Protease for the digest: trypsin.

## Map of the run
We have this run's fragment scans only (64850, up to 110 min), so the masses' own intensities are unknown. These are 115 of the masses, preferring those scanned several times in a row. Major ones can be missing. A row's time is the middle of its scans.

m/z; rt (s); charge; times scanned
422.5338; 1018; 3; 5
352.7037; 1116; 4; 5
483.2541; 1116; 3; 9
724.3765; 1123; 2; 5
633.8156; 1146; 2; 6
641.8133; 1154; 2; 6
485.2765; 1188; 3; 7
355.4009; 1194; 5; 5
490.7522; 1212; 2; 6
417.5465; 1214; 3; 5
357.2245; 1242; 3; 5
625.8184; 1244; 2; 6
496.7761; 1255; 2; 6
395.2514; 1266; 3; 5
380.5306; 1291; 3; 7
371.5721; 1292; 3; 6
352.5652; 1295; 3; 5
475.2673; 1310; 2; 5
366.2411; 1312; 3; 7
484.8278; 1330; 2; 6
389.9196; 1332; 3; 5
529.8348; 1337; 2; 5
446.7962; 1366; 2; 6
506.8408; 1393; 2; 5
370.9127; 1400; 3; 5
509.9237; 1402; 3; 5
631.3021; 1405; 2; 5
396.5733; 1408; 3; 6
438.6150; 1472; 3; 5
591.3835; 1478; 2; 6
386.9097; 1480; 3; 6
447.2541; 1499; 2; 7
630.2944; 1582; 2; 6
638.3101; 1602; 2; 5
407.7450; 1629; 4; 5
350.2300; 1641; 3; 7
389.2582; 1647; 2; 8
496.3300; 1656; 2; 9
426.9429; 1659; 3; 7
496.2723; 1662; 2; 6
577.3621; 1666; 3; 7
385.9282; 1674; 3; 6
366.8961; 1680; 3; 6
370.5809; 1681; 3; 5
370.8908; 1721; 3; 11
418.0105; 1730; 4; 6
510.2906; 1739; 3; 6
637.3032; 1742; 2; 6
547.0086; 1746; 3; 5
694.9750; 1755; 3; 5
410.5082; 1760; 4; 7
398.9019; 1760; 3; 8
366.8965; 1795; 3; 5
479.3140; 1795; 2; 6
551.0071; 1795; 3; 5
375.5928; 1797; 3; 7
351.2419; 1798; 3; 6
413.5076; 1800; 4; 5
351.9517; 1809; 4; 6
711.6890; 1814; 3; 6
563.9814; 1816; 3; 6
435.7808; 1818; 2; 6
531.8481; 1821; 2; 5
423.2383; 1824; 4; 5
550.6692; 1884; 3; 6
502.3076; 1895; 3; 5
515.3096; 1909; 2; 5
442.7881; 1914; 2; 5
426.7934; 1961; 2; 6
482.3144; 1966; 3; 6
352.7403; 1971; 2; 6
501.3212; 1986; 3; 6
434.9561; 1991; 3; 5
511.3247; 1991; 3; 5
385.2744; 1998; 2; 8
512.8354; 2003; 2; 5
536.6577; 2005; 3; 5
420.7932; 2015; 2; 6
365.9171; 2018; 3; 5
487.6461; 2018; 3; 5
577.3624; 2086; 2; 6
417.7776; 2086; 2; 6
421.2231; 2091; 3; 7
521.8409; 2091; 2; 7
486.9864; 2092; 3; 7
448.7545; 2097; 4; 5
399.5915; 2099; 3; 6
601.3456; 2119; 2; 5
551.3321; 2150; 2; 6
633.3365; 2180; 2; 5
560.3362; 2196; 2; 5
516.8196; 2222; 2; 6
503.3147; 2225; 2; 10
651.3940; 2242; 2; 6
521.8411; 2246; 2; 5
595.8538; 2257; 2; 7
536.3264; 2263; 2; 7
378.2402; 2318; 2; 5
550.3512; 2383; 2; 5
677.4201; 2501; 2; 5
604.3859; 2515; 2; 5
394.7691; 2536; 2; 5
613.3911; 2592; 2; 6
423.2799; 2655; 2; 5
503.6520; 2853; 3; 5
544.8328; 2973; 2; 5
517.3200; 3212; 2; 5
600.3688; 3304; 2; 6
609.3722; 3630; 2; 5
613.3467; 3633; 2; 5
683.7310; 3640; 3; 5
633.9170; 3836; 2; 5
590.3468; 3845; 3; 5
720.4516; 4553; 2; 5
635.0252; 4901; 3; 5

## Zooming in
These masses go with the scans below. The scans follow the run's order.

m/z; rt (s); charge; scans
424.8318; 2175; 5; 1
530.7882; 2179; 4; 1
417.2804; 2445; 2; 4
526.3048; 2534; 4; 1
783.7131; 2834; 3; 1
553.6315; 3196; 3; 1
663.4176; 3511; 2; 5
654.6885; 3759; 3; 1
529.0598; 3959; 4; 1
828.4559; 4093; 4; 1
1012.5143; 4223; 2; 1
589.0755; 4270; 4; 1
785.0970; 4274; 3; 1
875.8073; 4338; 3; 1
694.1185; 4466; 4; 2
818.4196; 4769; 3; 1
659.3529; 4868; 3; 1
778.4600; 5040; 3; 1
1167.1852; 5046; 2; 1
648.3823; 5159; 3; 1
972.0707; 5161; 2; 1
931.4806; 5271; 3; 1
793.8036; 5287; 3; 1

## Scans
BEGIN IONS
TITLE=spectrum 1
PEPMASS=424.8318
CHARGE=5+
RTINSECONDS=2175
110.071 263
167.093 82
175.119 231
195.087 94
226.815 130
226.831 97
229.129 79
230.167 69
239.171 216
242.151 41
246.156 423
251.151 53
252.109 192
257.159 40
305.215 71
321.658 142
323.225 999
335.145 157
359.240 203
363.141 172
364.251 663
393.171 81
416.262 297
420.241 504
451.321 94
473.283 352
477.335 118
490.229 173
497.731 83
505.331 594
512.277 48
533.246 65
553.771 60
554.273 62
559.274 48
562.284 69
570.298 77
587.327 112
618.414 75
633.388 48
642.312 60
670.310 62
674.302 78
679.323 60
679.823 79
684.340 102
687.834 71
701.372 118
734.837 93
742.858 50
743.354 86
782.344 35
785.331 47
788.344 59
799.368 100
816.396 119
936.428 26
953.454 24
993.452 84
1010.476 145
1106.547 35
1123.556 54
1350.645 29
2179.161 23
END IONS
Peak annotations:
505.33 → b2
246.16 → y2
473.28 → y5
416.26 → y4
110.07 → immonium H
175.12 → y1
359.24 → y3
252.11 → int. GGH
1010.48 → y10
816.40 → y8
701.37 → y7
477.34 → a2
587.33 → y6
684.34 → y7-NH3
799.37 → y8-NH3
195.09 → int. GH
743.35 → y15-NH3++
993.45 → y10-NH3
167.09 → int. GH-CO
679.82 → y14-NH3++ iso1
229.13 → y2-NH3
570.30 → y6-NH3
618.41 → b3
305.22 → whole tag
687.83 → y14++
562.28 → y11++
554.27 → y11-NH3++ iso1
553.77 → y11-NH3++
679.32 → y14-NH3++
1123.56 → y11
251.15 → int. HL
742.86 → y15-H2O++
242.15 → int. IQ
936.43 → y9-NH3
953.45 → y9
Possible sequences:
1. (tmtpro)-LSIQGGHLGHDNNGGIAR, 99%

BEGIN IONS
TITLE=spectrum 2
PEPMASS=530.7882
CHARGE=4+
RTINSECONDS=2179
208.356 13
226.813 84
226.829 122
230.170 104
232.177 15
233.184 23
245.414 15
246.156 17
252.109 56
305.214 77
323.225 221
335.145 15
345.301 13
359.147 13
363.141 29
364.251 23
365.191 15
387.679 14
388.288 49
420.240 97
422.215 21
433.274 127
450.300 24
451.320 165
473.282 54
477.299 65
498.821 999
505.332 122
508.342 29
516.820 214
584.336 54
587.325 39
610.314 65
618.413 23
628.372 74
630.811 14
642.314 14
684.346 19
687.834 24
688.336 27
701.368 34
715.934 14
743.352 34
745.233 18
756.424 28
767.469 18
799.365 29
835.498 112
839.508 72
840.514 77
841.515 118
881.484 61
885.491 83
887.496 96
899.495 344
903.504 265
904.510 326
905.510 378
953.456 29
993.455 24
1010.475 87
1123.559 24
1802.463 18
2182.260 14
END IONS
The same neutral mass as scan 1, at another charge and at about the same time. Recurring here: scan 1's y2, y5, y6, y7, y9, y10, y11 and y14++.
Peak annotations:
505.33 → b2
1010.48 → y10
305.21 → whole tag
473.28 → y5
587.33 → y6
743.35 → y15-NH3++
701.37 → y7
799.37 → y8-NH3
953.46 → y9
688.34 → y14++ iso1
1123.56 → y11
687.83 → y14++
993.46 → y10-NH3
618.41 → b3
684.35 → y7-NH3
246.16 → y2
630.81 → y12++
Possible sequences:
1. (tmtpro)-LSIQGGHLGHDNNGGIAR, 90%

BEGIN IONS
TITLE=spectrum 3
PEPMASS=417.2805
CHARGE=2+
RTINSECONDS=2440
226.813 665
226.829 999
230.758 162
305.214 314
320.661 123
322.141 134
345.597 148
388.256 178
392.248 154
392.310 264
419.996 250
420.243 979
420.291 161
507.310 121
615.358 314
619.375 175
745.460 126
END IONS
Peak annotations: -
Possible sequences: no confident match

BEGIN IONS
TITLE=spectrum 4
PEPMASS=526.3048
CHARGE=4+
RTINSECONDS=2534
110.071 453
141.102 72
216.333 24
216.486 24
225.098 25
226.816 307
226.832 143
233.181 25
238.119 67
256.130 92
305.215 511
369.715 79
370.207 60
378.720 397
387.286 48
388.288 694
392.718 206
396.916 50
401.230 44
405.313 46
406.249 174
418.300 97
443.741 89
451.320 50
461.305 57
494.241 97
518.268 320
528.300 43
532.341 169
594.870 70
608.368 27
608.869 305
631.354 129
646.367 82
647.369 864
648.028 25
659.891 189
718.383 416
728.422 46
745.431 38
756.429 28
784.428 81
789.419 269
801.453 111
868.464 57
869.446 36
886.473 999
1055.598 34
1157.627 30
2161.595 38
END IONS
Peak annotations:
886.47 → y9
647.37 → b3
305.22 → whole tag
110.07 → immonium H
718.38 → y7
518.27 → y5
608.87 → b5++
789.42 → y8
392.72 → b4++
659.89 → y10++
406.25 → b5+++
532.34 → b2
631.35 → y6
418.30 → b1
256.13 → int. PAS
443.74 → y9++
784.43 → b4
238.12 → int. PAS-H2O
370.21 → int. IGQA
868.46 → y9-H2O
728.42 → y11++
869.45 → y9-NH3
756.43 → a4
Possible sequences:
1. (tmtpro)-LNDHK(tmtpro)PASIGQASR, 99%

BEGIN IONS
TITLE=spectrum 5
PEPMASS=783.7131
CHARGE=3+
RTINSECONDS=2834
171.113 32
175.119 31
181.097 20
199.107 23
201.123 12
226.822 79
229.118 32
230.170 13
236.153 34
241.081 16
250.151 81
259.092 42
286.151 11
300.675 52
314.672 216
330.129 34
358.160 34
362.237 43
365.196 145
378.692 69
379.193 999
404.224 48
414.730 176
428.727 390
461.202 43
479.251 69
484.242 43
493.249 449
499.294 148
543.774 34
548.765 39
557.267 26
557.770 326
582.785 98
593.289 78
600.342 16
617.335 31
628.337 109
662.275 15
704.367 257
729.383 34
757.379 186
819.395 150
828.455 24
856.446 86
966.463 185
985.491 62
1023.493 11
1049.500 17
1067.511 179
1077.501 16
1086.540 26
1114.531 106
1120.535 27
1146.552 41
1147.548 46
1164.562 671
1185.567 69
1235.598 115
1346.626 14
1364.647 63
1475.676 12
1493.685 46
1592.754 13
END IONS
Peak annotations:
379.19 → b4++
1164.56 → y10
493.25 → b6++
428.73 → b5++
557.77 → b7++
704.37 → y6
314.67 → b3++
757.38 → b4
966.46 → y8
1067.51 → y9
819.40 → y7
499.29 → b2
1235.60 → y11
628.34 → b3
1114.53 → b7
582.79 → y10++
856.45 → b5
250.15 → b2++
593.29 → b8++
1185.57 → b8
1364.65 → y12
985.49 → b6
404.22 → y3
1493.69 → y13
1147.55 → y10-H2O iso1
484.24 → b6-H2O++
362.24 → b1
461.20 → int. PTFD
259.09 → int. EE
1146.55 → y10-H2O
548.77 → b7-H2O++
358.16 → int. EEV
729.38 → a4
330.13 → int. EEA
229.12 → int. EV
171.11 → int. PT-CO
175.12 → y1
617.34 → y5
1086.54 → a7
828.46 → a5
199.11 → int. PT
181.10 → int. PT-H2O
1049.50 → y9-H2O
241.08 → int. EE-H2O
600.34 → a3
662.28 → int. PTFDSN
1346.63 → y12-H2O
1592.75 → y14
1475.68 → y13-H2O
201.12 → int. VT
286.15 → y2-NH3
Possible sequences:
1. (tmtpro)-GHEEVEEAPTFDSNVTQR, 99%

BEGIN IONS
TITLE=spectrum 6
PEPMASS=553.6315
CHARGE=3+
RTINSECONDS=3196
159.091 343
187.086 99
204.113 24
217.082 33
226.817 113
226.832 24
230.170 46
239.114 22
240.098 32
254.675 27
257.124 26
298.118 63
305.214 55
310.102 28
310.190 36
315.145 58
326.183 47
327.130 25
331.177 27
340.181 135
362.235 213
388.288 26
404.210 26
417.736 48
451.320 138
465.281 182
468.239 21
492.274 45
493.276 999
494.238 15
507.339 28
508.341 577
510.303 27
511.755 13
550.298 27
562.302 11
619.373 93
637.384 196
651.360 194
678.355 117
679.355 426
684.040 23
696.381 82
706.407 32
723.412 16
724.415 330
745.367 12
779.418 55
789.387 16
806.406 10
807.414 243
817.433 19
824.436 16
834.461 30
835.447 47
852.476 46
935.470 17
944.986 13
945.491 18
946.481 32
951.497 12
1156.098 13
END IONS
Peak annotations:
493.28 → b2
508.34 → y2
679.36 → b3
159.09 → immonium W
724.42 → y4
807.41 → b4
362.24 → b1
637.38 → y3
651.36 → a3
465.28 → a2
451.32 → y1
619.37 → y3-H2O
315.15 → int. WQ
305.21 → whole tag
779.42 → a4
417.74 → y5-H2O++
835.45 → y5-NH3
852.48 → y5
310.19 → y3-H2O++
217.08 → int. SE
706.41 → y4-H2O
834.46 → y5-H2O
254.68 → y2++
257.12 → int. QQ
935.47 → b5
Possible sequences:
1. (tmtpro)-GMWQQSEGK(tmtpro), 99%

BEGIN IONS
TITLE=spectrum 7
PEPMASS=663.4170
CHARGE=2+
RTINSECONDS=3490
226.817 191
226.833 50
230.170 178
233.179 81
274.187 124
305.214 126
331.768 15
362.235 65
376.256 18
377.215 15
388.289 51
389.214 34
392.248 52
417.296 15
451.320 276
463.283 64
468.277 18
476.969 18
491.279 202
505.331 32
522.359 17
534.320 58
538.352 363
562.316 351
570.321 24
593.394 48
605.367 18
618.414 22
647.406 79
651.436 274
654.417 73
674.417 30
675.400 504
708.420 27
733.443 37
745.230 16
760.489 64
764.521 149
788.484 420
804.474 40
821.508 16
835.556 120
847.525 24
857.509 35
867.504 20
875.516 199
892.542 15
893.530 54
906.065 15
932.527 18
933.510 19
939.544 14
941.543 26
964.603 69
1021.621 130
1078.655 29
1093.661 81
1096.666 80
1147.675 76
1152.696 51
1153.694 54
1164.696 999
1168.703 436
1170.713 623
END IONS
Peak annotations:
675.40 → b4
788.48 → b5
538.35 → y2
562.32 → b3
451.32 → y1
651.44 → y3
491.28 → b2
875.52 → b6
764.52 → y4
305.21 → whole tag
835.56 → y5
647.41 → a4
654.42 → parent-H2O++
964.60 → y6
362.24 → b1
760.49 → a5
463.28 → a2
534.32 → a3
857.51 → b6-H2O
847.53 → a6
Possible sequences:
1. (tmtpro)-GEALLSK(tmtpro), 99%

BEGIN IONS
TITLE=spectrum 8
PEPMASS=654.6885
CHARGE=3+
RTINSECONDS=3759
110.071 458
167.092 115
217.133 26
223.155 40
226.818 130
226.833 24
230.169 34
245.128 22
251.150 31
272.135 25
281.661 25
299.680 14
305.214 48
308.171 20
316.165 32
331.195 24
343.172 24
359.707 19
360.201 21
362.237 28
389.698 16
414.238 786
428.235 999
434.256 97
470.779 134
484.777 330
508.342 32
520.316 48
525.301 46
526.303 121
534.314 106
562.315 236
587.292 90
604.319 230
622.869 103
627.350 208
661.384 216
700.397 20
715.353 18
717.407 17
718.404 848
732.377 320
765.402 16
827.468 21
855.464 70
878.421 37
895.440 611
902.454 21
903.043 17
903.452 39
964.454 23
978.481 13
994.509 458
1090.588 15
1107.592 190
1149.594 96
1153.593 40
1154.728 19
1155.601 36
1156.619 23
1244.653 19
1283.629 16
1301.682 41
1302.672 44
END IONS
Peak annotations:
428.24 → b5++
718.40 → b4
895.44 → y8
110.07 → immonium H
994.51 → y9
484.78 → b6++
732.38 → y7
562.32 → b2
604.32 → y5
661.38 → b3
1107.59 → y10
534.31 → b7++
434.26 → b1
587.29 → y5-NH3
855.46 → b5
305.21 → whole tag
525.30 → b7-H2O++
1301.68 → y12
223.16 → int. HL-CO
878.42 → y8-NH3
316.17 → int. APF
251.15 → int. HL
217.13 → int. PF-CO
272.14 → y2-NH3
343.17 → y3-NH3
245.13 → int. PF
360.20 → y3
827.47 → a5
308.17 → int. GHL
700.40 → b4-H2O
1244.65 → y11
715.35 → y7-NH3
Possible sequences:
1. (tmtpro)-EQVGHLVYGAPFANR, 99%

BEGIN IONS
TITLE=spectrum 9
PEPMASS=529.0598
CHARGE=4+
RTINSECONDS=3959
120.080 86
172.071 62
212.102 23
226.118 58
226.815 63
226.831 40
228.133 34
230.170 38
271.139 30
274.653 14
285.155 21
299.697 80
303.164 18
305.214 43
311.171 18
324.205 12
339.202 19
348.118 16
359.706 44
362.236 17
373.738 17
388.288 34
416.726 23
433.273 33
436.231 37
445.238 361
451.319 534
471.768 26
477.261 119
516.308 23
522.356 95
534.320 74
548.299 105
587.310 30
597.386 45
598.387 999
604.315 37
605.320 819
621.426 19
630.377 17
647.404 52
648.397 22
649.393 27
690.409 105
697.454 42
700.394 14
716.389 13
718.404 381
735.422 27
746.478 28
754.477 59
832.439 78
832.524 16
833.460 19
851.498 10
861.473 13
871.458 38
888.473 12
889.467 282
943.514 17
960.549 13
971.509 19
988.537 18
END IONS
Peak annotations:
451.32 → y1
522.36 → y2
534.32 → b2
647.40 → b3
305.21 → whole tag
433.27 → b1
746.48 → b4
516.31 → b2-H2O
621.43 → y3
630.38 → b3-NH3
832.52 → y5
Possible sequences:
1. (tmtpro)-QTIVVDYSAPNVAK(tmtpro), 99%

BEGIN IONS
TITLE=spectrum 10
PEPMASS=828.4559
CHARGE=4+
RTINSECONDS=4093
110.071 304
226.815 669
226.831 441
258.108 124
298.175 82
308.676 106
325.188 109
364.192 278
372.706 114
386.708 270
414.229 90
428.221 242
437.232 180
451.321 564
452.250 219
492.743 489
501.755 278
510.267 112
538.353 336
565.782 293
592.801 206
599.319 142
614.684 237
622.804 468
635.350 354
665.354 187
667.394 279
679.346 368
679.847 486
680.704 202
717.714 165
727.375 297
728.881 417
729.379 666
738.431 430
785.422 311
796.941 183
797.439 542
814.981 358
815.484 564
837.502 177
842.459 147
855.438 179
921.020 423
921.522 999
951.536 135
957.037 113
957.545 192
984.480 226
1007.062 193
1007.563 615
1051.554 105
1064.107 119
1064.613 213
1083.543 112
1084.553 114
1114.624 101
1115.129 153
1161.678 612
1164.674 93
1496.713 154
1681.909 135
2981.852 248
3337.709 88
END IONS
Peak annotations:
729.38 → b11++ iso1
1161.68 → y8
451.32 → y1
492.74 → b6-H2O++
679.85 → b10++ iso1
622.80 → b9++
738.43 → y4
728.88 → b11++
679.35 → b10++
635.35 → b3
538.35 → y2
785.42 → b12++
110.07 → immonium H
565.78 → b7++
667.39 → y3
501.76 → b6++
386.71 → b4++
984.48 → b6-H2O
437.23 → b5++
837.50 → y5
951.54 → y6
258.11 → int. EQ
325.19 → int. PLN
Possible sequences:
1. (tmtpro)-MAQHTEQGGIVILTTHQPLNVAESK(tmtpro), 99%

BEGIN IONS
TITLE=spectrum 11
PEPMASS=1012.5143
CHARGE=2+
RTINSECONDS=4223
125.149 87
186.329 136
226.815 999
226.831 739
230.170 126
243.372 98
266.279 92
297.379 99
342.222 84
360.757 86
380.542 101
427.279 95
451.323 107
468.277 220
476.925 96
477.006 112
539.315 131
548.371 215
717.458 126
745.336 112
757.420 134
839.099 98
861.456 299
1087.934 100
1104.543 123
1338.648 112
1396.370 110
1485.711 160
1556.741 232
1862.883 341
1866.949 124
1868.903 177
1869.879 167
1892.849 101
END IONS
Peak annotations:
861.46 → y8
1556.74 → y15
468.28 → b1
1485.71 → y14
757.42 → b4
539.32 → b2
1104.54 → y11
1338.65 → y13
Possible sequences:
1. (tmtpro)-YAFAYGADAVYAGQPR, 90%

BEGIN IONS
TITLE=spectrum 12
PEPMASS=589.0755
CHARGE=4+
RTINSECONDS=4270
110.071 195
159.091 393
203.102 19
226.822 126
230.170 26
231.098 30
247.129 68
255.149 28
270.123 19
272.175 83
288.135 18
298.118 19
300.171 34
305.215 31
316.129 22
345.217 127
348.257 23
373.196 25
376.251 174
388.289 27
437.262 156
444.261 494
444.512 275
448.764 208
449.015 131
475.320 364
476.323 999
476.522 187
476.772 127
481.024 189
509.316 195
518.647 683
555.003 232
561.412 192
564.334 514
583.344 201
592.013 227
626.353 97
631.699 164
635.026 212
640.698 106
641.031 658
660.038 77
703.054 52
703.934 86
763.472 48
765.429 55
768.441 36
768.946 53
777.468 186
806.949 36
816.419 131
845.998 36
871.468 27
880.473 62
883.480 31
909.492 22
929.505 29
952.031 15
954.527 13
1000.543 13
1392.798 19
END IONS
Peak annotations:
518.65 → b8+++
641.03 → b11+++
564.33 → b9+++
159.09 → immonium W
110.07 → immonium H
777.47 → b8++
345.22 → b3++
703.93 → b7++
247.13 → y2
703.05 → b12+++
846.00 → b9++
305.22 → whole tag
952.03 → b11-H2O++
Possible sequences:
1. (tmtpro)-RIDK(tmtpro)EGVFHTEWLD, 90%

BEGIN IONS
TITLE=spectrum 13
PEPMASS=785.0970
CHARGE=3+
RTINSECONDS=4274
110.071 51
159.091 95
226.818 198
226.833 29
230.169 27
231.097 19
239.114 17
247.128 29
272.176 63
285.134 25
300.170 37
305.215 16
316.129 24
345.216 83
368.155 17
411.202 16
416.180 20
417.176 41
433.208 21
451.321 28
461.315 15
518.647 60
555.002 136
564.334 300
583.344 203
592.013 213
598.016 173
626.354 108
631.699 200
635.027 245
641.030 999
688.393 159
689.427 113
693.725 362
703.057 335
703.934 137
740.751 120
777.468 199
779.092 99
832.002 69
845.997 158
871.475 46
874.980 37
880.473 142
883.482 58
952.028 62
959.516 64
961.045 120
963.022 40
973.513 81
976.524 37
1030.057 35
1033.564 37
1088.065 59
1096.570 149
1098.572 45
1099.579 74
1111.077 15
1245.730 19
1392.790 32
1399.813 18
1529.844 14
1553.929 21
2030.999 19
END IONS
The same neutral mass as scan 12, in a different charge state and at about the same time. Shared peaks include that scan's b3++, b7++, b8++, b9++ and y2.
Peak annotations:
777.47 → b8++
846.00 → b9++
703.93 → b7++
961.05 → b11++
689.43 → b3
779.09 → parent-H2O+++
159.09 → immonium W
345.22 → b3++
110.07 → immonium H
247.13 → y2
1553.93 → b8
433.21 → y3
305.22 → whole tag
461.32 → b1
Possible sequences:
1. (tmtpro)-RIDK(tmtpro)EGVFHTEWLD, 99%

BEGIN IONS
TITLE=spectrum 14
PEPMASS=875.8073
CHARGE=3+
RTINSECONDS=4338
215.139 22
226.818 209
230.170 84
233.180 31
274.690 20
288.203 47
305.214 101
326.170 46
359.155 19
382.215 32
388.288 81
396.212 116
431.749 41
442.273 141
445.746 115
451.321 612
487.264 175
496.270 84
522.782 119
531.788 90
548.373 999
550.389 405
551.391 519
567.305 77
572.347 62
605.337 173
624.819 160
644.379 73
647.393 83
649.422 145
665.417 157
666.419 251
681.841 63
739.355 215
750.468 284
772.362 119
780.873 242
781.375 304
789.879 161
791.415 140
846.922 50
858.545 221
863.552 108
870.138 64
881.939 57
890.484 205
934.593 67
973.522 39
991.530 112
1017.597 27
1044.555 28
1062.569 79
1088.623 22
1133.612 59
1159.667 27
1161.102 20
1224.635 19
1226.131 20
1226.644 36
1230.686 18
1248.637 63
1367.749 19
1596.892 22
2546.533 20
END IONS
Peak annotations:
548.37 → y2
451.32 → y1
781.38 → b11-H2O++ iso1
750.47 → y4
780.87 → b11-H2O++
739.36 → b10++
890.48 → b4
487.26 → b5-H2O++
605.34 → b2
789.88 → b11++
624.82 → b8++
649.42 → y3
442.27 → b1
791.42 → b3
522.78 → b6-H2O++
396.21 → b3++
445.75 → b4++
991.53 → b5
863.55 → y5
305.21 → whole tag
531.79 → b6++
496.27 → b5++
1062.57 → b6
567.31 → b7++
934.59 → y6
870.14 → parent-NH3+++
681.84 → b9++
1248.64 → b8
1133.61 → b7
881.94 → b13++
973.52 → b5-H2O
1044.56 → b6-H2O
215.14 → int. TL
274.69 → y2++
359.16 → int. TAAD
Possible sequences:
1. (tmtpro)-HYWVTAADNDTLAITTPK(tmtpro), 99%

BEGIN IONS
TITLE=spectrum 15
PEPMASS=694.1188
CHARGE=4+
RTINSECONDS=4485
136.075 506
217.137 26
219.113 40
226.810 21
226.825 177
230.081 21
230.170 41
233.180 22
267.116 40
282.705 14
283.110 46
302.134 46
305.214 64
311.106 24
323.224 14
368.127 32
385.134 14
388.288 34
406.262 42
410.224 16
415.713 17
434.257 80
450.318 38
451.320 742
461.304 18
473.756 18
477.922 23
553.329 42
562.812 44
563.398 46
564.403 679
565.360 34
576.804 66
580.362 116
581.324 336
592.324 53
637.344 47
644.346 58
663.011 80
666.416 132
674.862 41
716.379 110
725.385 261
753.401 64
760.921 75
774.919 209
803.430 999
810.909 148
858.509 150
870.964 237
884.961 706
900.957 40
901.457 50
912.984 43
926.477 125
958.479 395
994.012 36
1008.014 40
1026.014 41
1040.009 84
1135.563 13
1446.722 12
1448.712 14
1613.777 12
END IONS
Peak annotations:
803.43 → b12++
451.32 → y1
884.96 → b13++
564.40 → y2
136.08 → immonium Y
958.48 → b14++
725.39 → b10++
774.92 → b11++
858.51 → y4
716.38 → b10-H2O++
1040.01 → b15++
576.80 → b7++
305.21 → whole tag
592.32 → b3
283.11 → int. YM(ox)-CO
406.26 → b1
674.86 → b9++
368.13 → int. GYM(ox)
311.11 → int. YM(ox)
282.71 → y2++
1135.56 → b7-NH3
Possible sequences:
1. (tmtpro)-TGEQFERPVTVGYM(ox)YMLK(tmtpro), 99%

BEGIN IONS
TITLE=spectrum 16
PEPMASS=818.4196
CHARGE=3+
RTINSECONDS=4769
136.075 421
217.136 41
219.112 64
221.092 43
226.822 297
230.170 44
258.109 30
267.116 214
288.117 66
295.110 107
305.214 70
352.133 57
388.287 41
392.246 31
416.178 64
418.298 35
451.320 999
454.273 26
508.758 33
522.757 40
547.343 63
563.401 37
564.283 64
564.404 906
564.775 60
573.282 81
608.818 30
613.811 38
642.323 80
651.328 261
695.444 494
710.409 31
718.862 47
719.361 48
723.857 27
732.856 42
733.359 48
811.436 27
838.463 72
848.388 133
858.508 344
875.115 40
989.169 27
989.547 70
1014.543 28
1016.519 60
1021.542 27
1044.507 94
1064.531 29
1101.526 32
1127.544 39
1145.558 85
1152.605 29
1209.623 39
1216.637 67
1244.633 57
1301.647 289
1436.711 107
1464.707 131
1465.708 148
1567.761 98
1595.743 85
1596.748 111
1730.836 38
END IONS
Relative to scan 15, the neutral mass is about 320.21 Da lighter. The peaks in common include scan 15's y1, y2 and y4.
Peak annotations:
451.32 → y1
564.40 → y2
695.44 → y3
136.08 → immonium Y
858.51 → y4
1301.65 → b12
651.33 → b12++
267.12 → int. YM-CO
1465.71 → b13 iso1
848.39 → b7
1464.71 → b13
1596.75 → b14 iso1
295.11 → int. YM
1436.71 → a13
1567.76 → a14
1044.51 → b9
1595.74 → b14
1145.56 → b10
573.28 → b10++
642.32 → b12-H2O++
305.21 → whole tag
989.55 → y5
1216.64 → a11
288.12 → b3
416.18 → b4
564.28 → b10-H2O++
1016.52 → a9
564.78 → b10-NH3++
352.13 → int. GYM
1244.63 → b11
733.36 → b13++ iso1
221.09 → int. GY
732.86 → b13++
522.76 → b9++
1209.62 → y7
1127.54 → b10-H2O
613.81 → b11-H2O++
258.11 → int. EQ
1152.61 → y6
723.86 → b13-H2O++
454.27 → int. RPVT
Possible sequences:
1. TGEQFERPVTVGYMYMLK(tmtpro), 99%

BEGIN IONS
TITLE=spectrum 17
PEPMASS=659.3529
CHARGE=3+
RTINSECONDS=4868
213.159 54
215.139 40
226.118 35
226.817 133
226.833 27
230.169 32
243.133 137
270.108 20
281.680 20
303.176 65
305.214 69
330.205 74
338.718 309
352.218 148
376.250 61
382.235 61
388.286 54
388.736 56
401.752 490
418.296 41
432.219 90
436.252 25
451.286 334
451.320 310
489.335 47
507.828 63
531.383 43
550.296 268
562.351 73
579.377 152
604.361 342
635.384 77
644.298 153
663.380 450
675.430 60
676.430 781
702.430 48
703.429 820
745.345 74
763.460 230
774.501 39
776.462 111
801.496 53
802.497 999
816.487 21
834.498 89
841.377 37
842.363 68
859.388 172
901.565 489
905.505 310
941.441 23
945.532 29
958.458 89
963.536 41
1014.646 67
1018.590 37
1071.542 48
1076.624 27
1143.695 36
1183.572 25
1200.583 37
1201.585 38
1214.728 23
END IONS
Peak annotations:
663.38 → b3
905.51 → b5
550.30 → b2
859.39 → y7
644.30 → y5
776.46 → b4
432.22 → y3
958.46 → y8
635.38 → a3
745.35 → y6
305.21 → whole tag
842.36 → y7-NH3
303.18 → y2
1071.54 → y9
1201.59 → y10 iso1
841.38 → y7-H2O
1200.58 → y10
1018.59 → b6
436.25 → b1
Possible sequences:
1. (tmtpro)-MNLIEIVNTPDEQR, 99%
Apparently also in the isolation window: (tmtpro)-ALDVVVLEASPQK(tmtpro)/3 at m/z 659.73, with y1 451.32, b2 489.34, y2 579.38, b3 604.36, y3 676.43, b4 703.43, y4 763.46, b5 802.50, y5 834.50, b6 901.57, y6 963.54, b7 1014.65, y7 1076.62, b8 1143.70, b9 1214.73

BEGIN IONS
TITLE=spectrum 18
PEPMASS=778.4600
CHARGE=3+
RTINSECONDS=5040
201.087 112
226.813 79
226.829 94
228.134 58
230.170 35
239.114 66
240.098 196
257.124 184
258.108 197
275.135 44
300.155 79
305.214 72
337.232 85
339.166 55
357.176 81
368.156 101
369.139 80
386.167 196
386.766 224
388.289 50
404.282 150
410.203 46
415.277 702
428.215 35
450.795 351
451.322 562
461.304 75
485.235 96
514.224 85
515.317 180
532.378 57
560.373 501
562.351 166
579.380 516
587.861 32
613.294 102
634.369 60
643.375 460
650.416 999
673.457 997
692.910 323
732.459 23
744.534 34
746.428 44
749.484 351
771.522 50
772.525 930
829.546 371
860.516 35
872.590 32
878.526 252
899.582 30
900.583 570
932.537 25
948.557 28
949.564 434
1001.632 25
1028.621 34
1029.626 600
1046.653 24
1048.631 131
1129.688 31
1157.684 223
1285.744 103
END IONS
Peak annotations:
650.42 → y3
673.46 → b4
772.53 → b5
1029.63 → b8
900.58 → b7
451.32 → y1
579.38 → y2
560.37 → b3
949.56 → y6
829.55 → b6
749.48 → y4
878.53 → y5
1157.68 → b9
258.11 → int. EQ
386.17 → int. EQQ
240.10 → int. EQ-H2O
257.12 → int. QQ
562.35 → y2-NH3
404.28 → b1
1048.63 → y7
201.09 → int. AE
1285.74 → b10
368.16 → int. EQQ-H2O
485.24 → int. EQQV
357.18 → int. VGAE
300.16 → int. VAE
461.30 → b2
305.21 → whole tag
228.13 → int. QV
532.38 → a3
428.22 → int. QVAE
860.52 → y5-H2O
744.53 → a5
872.59 → a7
1129.69 → a9
932.54 → y6-NH3
1001.63 → a8
732.46 → y4-NH3
Possible sequences:
1. (tmtpro)-VGVIVGAEQQVAEVAQK(tmtpro), 99%

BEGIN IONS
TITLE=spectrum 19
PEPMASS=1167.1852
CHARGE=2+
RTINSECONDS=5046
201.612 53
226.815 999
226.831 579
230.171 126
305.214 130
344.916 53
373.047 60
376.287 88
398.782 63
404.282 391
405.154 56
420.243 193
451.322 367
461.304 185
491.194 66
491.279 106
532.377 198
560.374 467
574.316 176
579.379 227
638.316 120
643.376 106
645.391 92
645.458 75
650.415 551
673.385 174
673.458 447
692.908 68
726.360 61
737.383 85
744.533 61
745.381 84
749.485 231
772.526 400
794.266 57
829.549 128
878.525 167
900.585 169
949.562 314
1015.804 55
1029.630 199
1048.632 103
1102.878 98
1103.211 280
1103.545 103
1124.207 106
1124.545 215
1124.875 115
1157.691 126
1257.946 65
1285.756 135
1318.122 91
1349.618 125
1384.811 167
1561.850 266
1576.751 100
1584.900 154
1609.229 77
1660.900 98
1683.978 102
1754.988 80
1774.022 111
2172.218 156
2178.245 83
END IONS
The same neutral mass as scan 18, at another charge and at about the same time. Recurring here: scan 18's b10, y1, y2, y3, y4, y5, y6 and y7.
Peak annotations:
650.42 → y3
560.37 → b3
673.46 → b4
772.53 → b5
404.28 → b1
451.32 → y1
949.56 → y6
1561.85 → y12
749.49 → y4
579.38 → y2
1029.63 → b8
532.38 → a3
461.30 → b2
900.59 → b7
1384.81 → b11
878.53 → y5
1584.90 → b13
1285.76 → b10
305.21 → whole tag
829.55 → b6
1157.69 → b9
1774.02 → y14
1048.63 → y7
1683.98 → b14
1660.90 → y13
376.29 → a1
1754.99 → b15
744.53 → a5
Possible sequences:
1. (tmtpro)-VGVIVGAEQQVAEVAQK(tmtpro), 99%

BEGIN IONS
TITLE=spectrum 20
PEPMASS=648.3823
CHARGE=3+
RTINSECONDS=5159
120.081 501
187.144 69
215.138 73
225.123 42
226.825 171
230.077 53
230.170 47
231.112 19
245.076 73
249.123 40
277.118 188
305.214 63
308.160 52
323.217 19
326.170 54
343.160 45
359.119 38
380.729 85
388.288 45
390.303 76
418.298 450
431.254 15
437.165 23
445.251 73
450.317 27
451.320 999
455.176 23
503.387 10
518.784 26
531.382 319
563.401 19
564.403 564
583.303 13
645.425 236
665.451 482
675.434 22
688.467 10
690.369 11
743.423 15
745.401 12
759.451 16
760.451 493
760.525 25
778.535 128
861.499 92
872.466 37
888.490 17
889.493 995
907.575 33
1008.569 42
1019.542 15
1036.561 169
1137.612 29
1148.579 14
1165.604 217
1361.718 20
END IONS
Peak annotations:
451.32 → y1
889.49 → b5
564.40 → y2
120.08 → immonium F
760.45 → b4
665.45 → y3
418.30 → b1
531.38 → b2
645.43 → b3
1165.60 → b7
277.12 → int. EF
1036.56 → b6
778.54 → y4
861.50 → a5
390.30 → a1
245.08 → int. DE
215.14 → int. LT
187.14 → int. LT-CO
305.21 → whole tag
230.08 → int. ND
343.16 → int. IND
1008.57 → a6
249.12 → int. EF-CO
359.12 → int. NDE
872.47 → b5-NH3
907.58 → y5
1137.61 → a7
760.53 → y4-H2O
1361.72 → b9-H2O
1019.54 → b6-NH3
743.42 → b4-NH3
1148.58 → b7-NH3
503.39 → a2
Possible sequences:
1. (tmtpro)-IINDEFELTLK(tmtpro), 99%

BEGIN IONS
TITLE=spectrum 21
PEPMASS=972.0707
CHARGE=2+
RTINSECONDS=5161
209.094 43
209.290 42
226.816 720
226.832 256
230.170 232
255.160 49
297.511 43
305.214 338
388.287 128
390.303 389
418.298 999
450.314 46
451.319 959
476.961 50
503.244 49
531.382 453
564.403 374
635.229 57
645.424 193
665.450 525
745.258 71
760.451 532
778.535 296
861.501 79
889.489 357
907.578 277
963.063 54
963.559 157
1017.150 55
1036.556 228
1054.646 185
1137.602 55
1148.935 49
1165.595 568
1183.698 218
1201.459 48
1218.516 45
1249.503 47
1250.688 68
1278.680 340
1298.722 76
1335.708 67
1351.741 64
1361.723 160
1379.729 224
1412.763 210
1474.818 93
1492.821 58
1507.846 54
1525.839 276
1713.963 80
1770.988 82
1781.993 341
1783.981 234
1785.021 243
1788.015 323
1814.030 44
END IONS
Same neutral mass as scan 20, in a different charge state and at about the same time. The peaks in common include that scan's b5, b6, b7, y1, y2, y3, y4 and y5.
Peak annotations:
418.30 → b1
451.32 → y1
1165.60 → b7
760.45 → b4
665.45 → y3
531.38 → b2
390.30 → a1
564.40 → y2
889.49 → b5
1278.68 → b8
305.21 → whole tag
778.54 → y4
907.58 → y5
1525.84 → y10
1036.56 → b6
1379.73 → b9
1183.70 → y7
1412.76 → y9
645.42 → b3
1054.65 → y6
1361.72 → b9-H2O
963.56 → parent-NH3++
1474.82 → b10-H2O
861.50 → a5
1298.72 → y8
1250.69 → a8
1351.74 → a9
1492.82 → b10
1137.60 → a7
963.06 → parent-H2O++
Possible sequences:
1. (tmtpro)-IINDEFELTLK(tmtpro), 99%

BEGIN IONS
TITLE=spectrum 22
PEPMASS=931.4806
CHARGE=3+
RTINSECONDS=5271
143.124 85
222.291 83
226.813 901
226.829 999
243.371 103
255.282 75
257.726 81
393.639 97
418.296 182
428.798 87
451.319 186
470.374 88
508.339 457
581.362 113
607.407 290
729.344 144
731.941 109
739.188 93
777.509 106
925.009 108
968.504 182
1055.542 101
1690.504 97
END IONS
Peak annotations:
508.34 → y2
607.41 → y3
451.32 → y1
968.50 → b7
418.30 → b1
581.36 → b2
777.51 → y5
1055.54 → b8
Possible sequences:
1. (tmtpro)-LYGAGSDSGTFDYFTEAVVGK(tmtpro), 90%

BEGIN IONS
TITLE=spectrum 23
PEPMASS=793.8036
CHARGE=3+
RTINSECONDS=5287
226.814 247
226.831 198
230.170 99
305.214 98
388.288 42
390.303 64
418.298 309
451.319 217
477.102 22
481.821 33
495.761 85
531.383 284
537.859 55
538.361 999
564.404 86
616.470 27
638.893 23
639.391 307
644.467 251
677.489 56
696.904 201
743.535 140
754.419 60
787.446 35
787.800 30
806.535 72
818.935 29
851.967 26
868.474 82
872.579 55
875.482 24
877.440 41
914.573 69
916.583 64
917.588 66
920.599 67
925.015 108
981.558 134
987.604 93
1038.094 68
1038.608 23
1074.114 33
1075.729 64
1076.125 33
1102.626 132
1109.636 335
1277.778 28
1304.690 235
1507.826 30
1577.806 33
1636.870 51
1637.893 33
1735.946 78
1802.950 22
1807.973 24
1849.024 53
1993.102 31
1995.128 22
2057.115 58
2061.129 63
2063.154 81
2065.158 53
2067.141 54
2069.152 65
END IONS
Peak annotations:
538.36 → y6++
418.30 → b1
639.39 → y8++
531.38 → b2
644.47 → b3
1304.69 → b9
451.32 → y1
696.90 → y9++
743.54 → b4
981.56 → y14++
1102.63 → b7
925.02 → y13++
305.21 → whole tag
987.60 → b6
564.40 → y2
868.47 → y12++
1735.95 → y12
806.54 → y4
390.30 → a1
754.42 → y10++
677.49 → y3
872.58 → b5
1849.02 → y13
1636.87 → y11
787.45 → b11++
481.82 → y5++
787.80 → parent-H2O+++
1507.83 → y10
818.94 → y11++
1277.78 → y8
616.47 → a3
851.97 → b12++
Possible sequences:
1. (tmtpro)-LLIVEDDSDIRELLK(tmtpro), 99%

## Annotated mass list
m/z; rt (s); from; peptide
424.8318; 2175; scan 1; (tmtpro)-LSIQGGHLGHDNNGGIAR
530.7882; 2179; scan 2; (tmtpro)-LSIQGGHLGHDNNGGIAR
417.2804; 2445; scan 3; unknown
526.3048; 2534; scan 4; (tmtpro)-LNDHK(tmtpro)PASIGQASR
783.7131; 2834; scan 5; (tmtpro)-GHEEVEEAPTFDSNVTQR
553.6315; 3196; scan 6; (tmtpro)-GMWQQSEGK(tmtpro)
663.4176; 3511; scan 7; (tmtpro)-GEALLSK(tmtpro)
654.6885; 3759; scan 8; (tmtpro)-EQVGHLVYGAPFANR
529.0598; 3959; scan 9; (tmtpro)-QTIVVDYSAPNVAK(tmtpro)
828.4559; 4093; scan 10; (tmtpro)-MAQHTEQGGIVILTTHQPLNVAESK(tmtpro)
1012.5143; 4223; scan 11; (tmtpro)-YAFAYGADAVYAGQPR
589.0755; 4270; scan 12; (tmtpro)-RIDK(tmtpro)EGVFHTEWLD
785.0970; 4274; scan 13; (tmtpro)-RIDK(tmtpro)EGVFHTEWLD
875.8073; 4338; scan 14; (tmtpro)-HYWVTAADNDTLAITTPK(tmtpro)
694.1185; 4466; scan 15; (tmtpro)-TGEQFERPVTVGYM(ox)YMLK(tmtpro)
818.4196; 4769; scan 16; TGEQFERPVTVGYMYMLK(tmtpro)
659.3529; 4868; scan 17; (tmtpro)-MNLIEIVNTPDEQR
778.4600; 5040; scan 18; (tmtpro)-VGVIVGAEQQVAEVAQK(tmtpro)
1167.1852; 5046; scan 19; (tmtpro)-VGVIVGAEQQVAEVAQK(tmtpro)
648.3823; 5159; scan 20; (tmtpro)-IINDEFELTLK(tmtpro)
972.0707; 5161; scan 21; (tmtpro)-IINDEFELTLK(tmtpro)
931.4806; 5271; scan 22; (tmtpro)-LYGAGSDSGTFDYFTEAVVGK(tmtpro)
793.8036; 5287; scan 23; (tmtpro)-LLIVEDDSDIRELLK(tmtpro)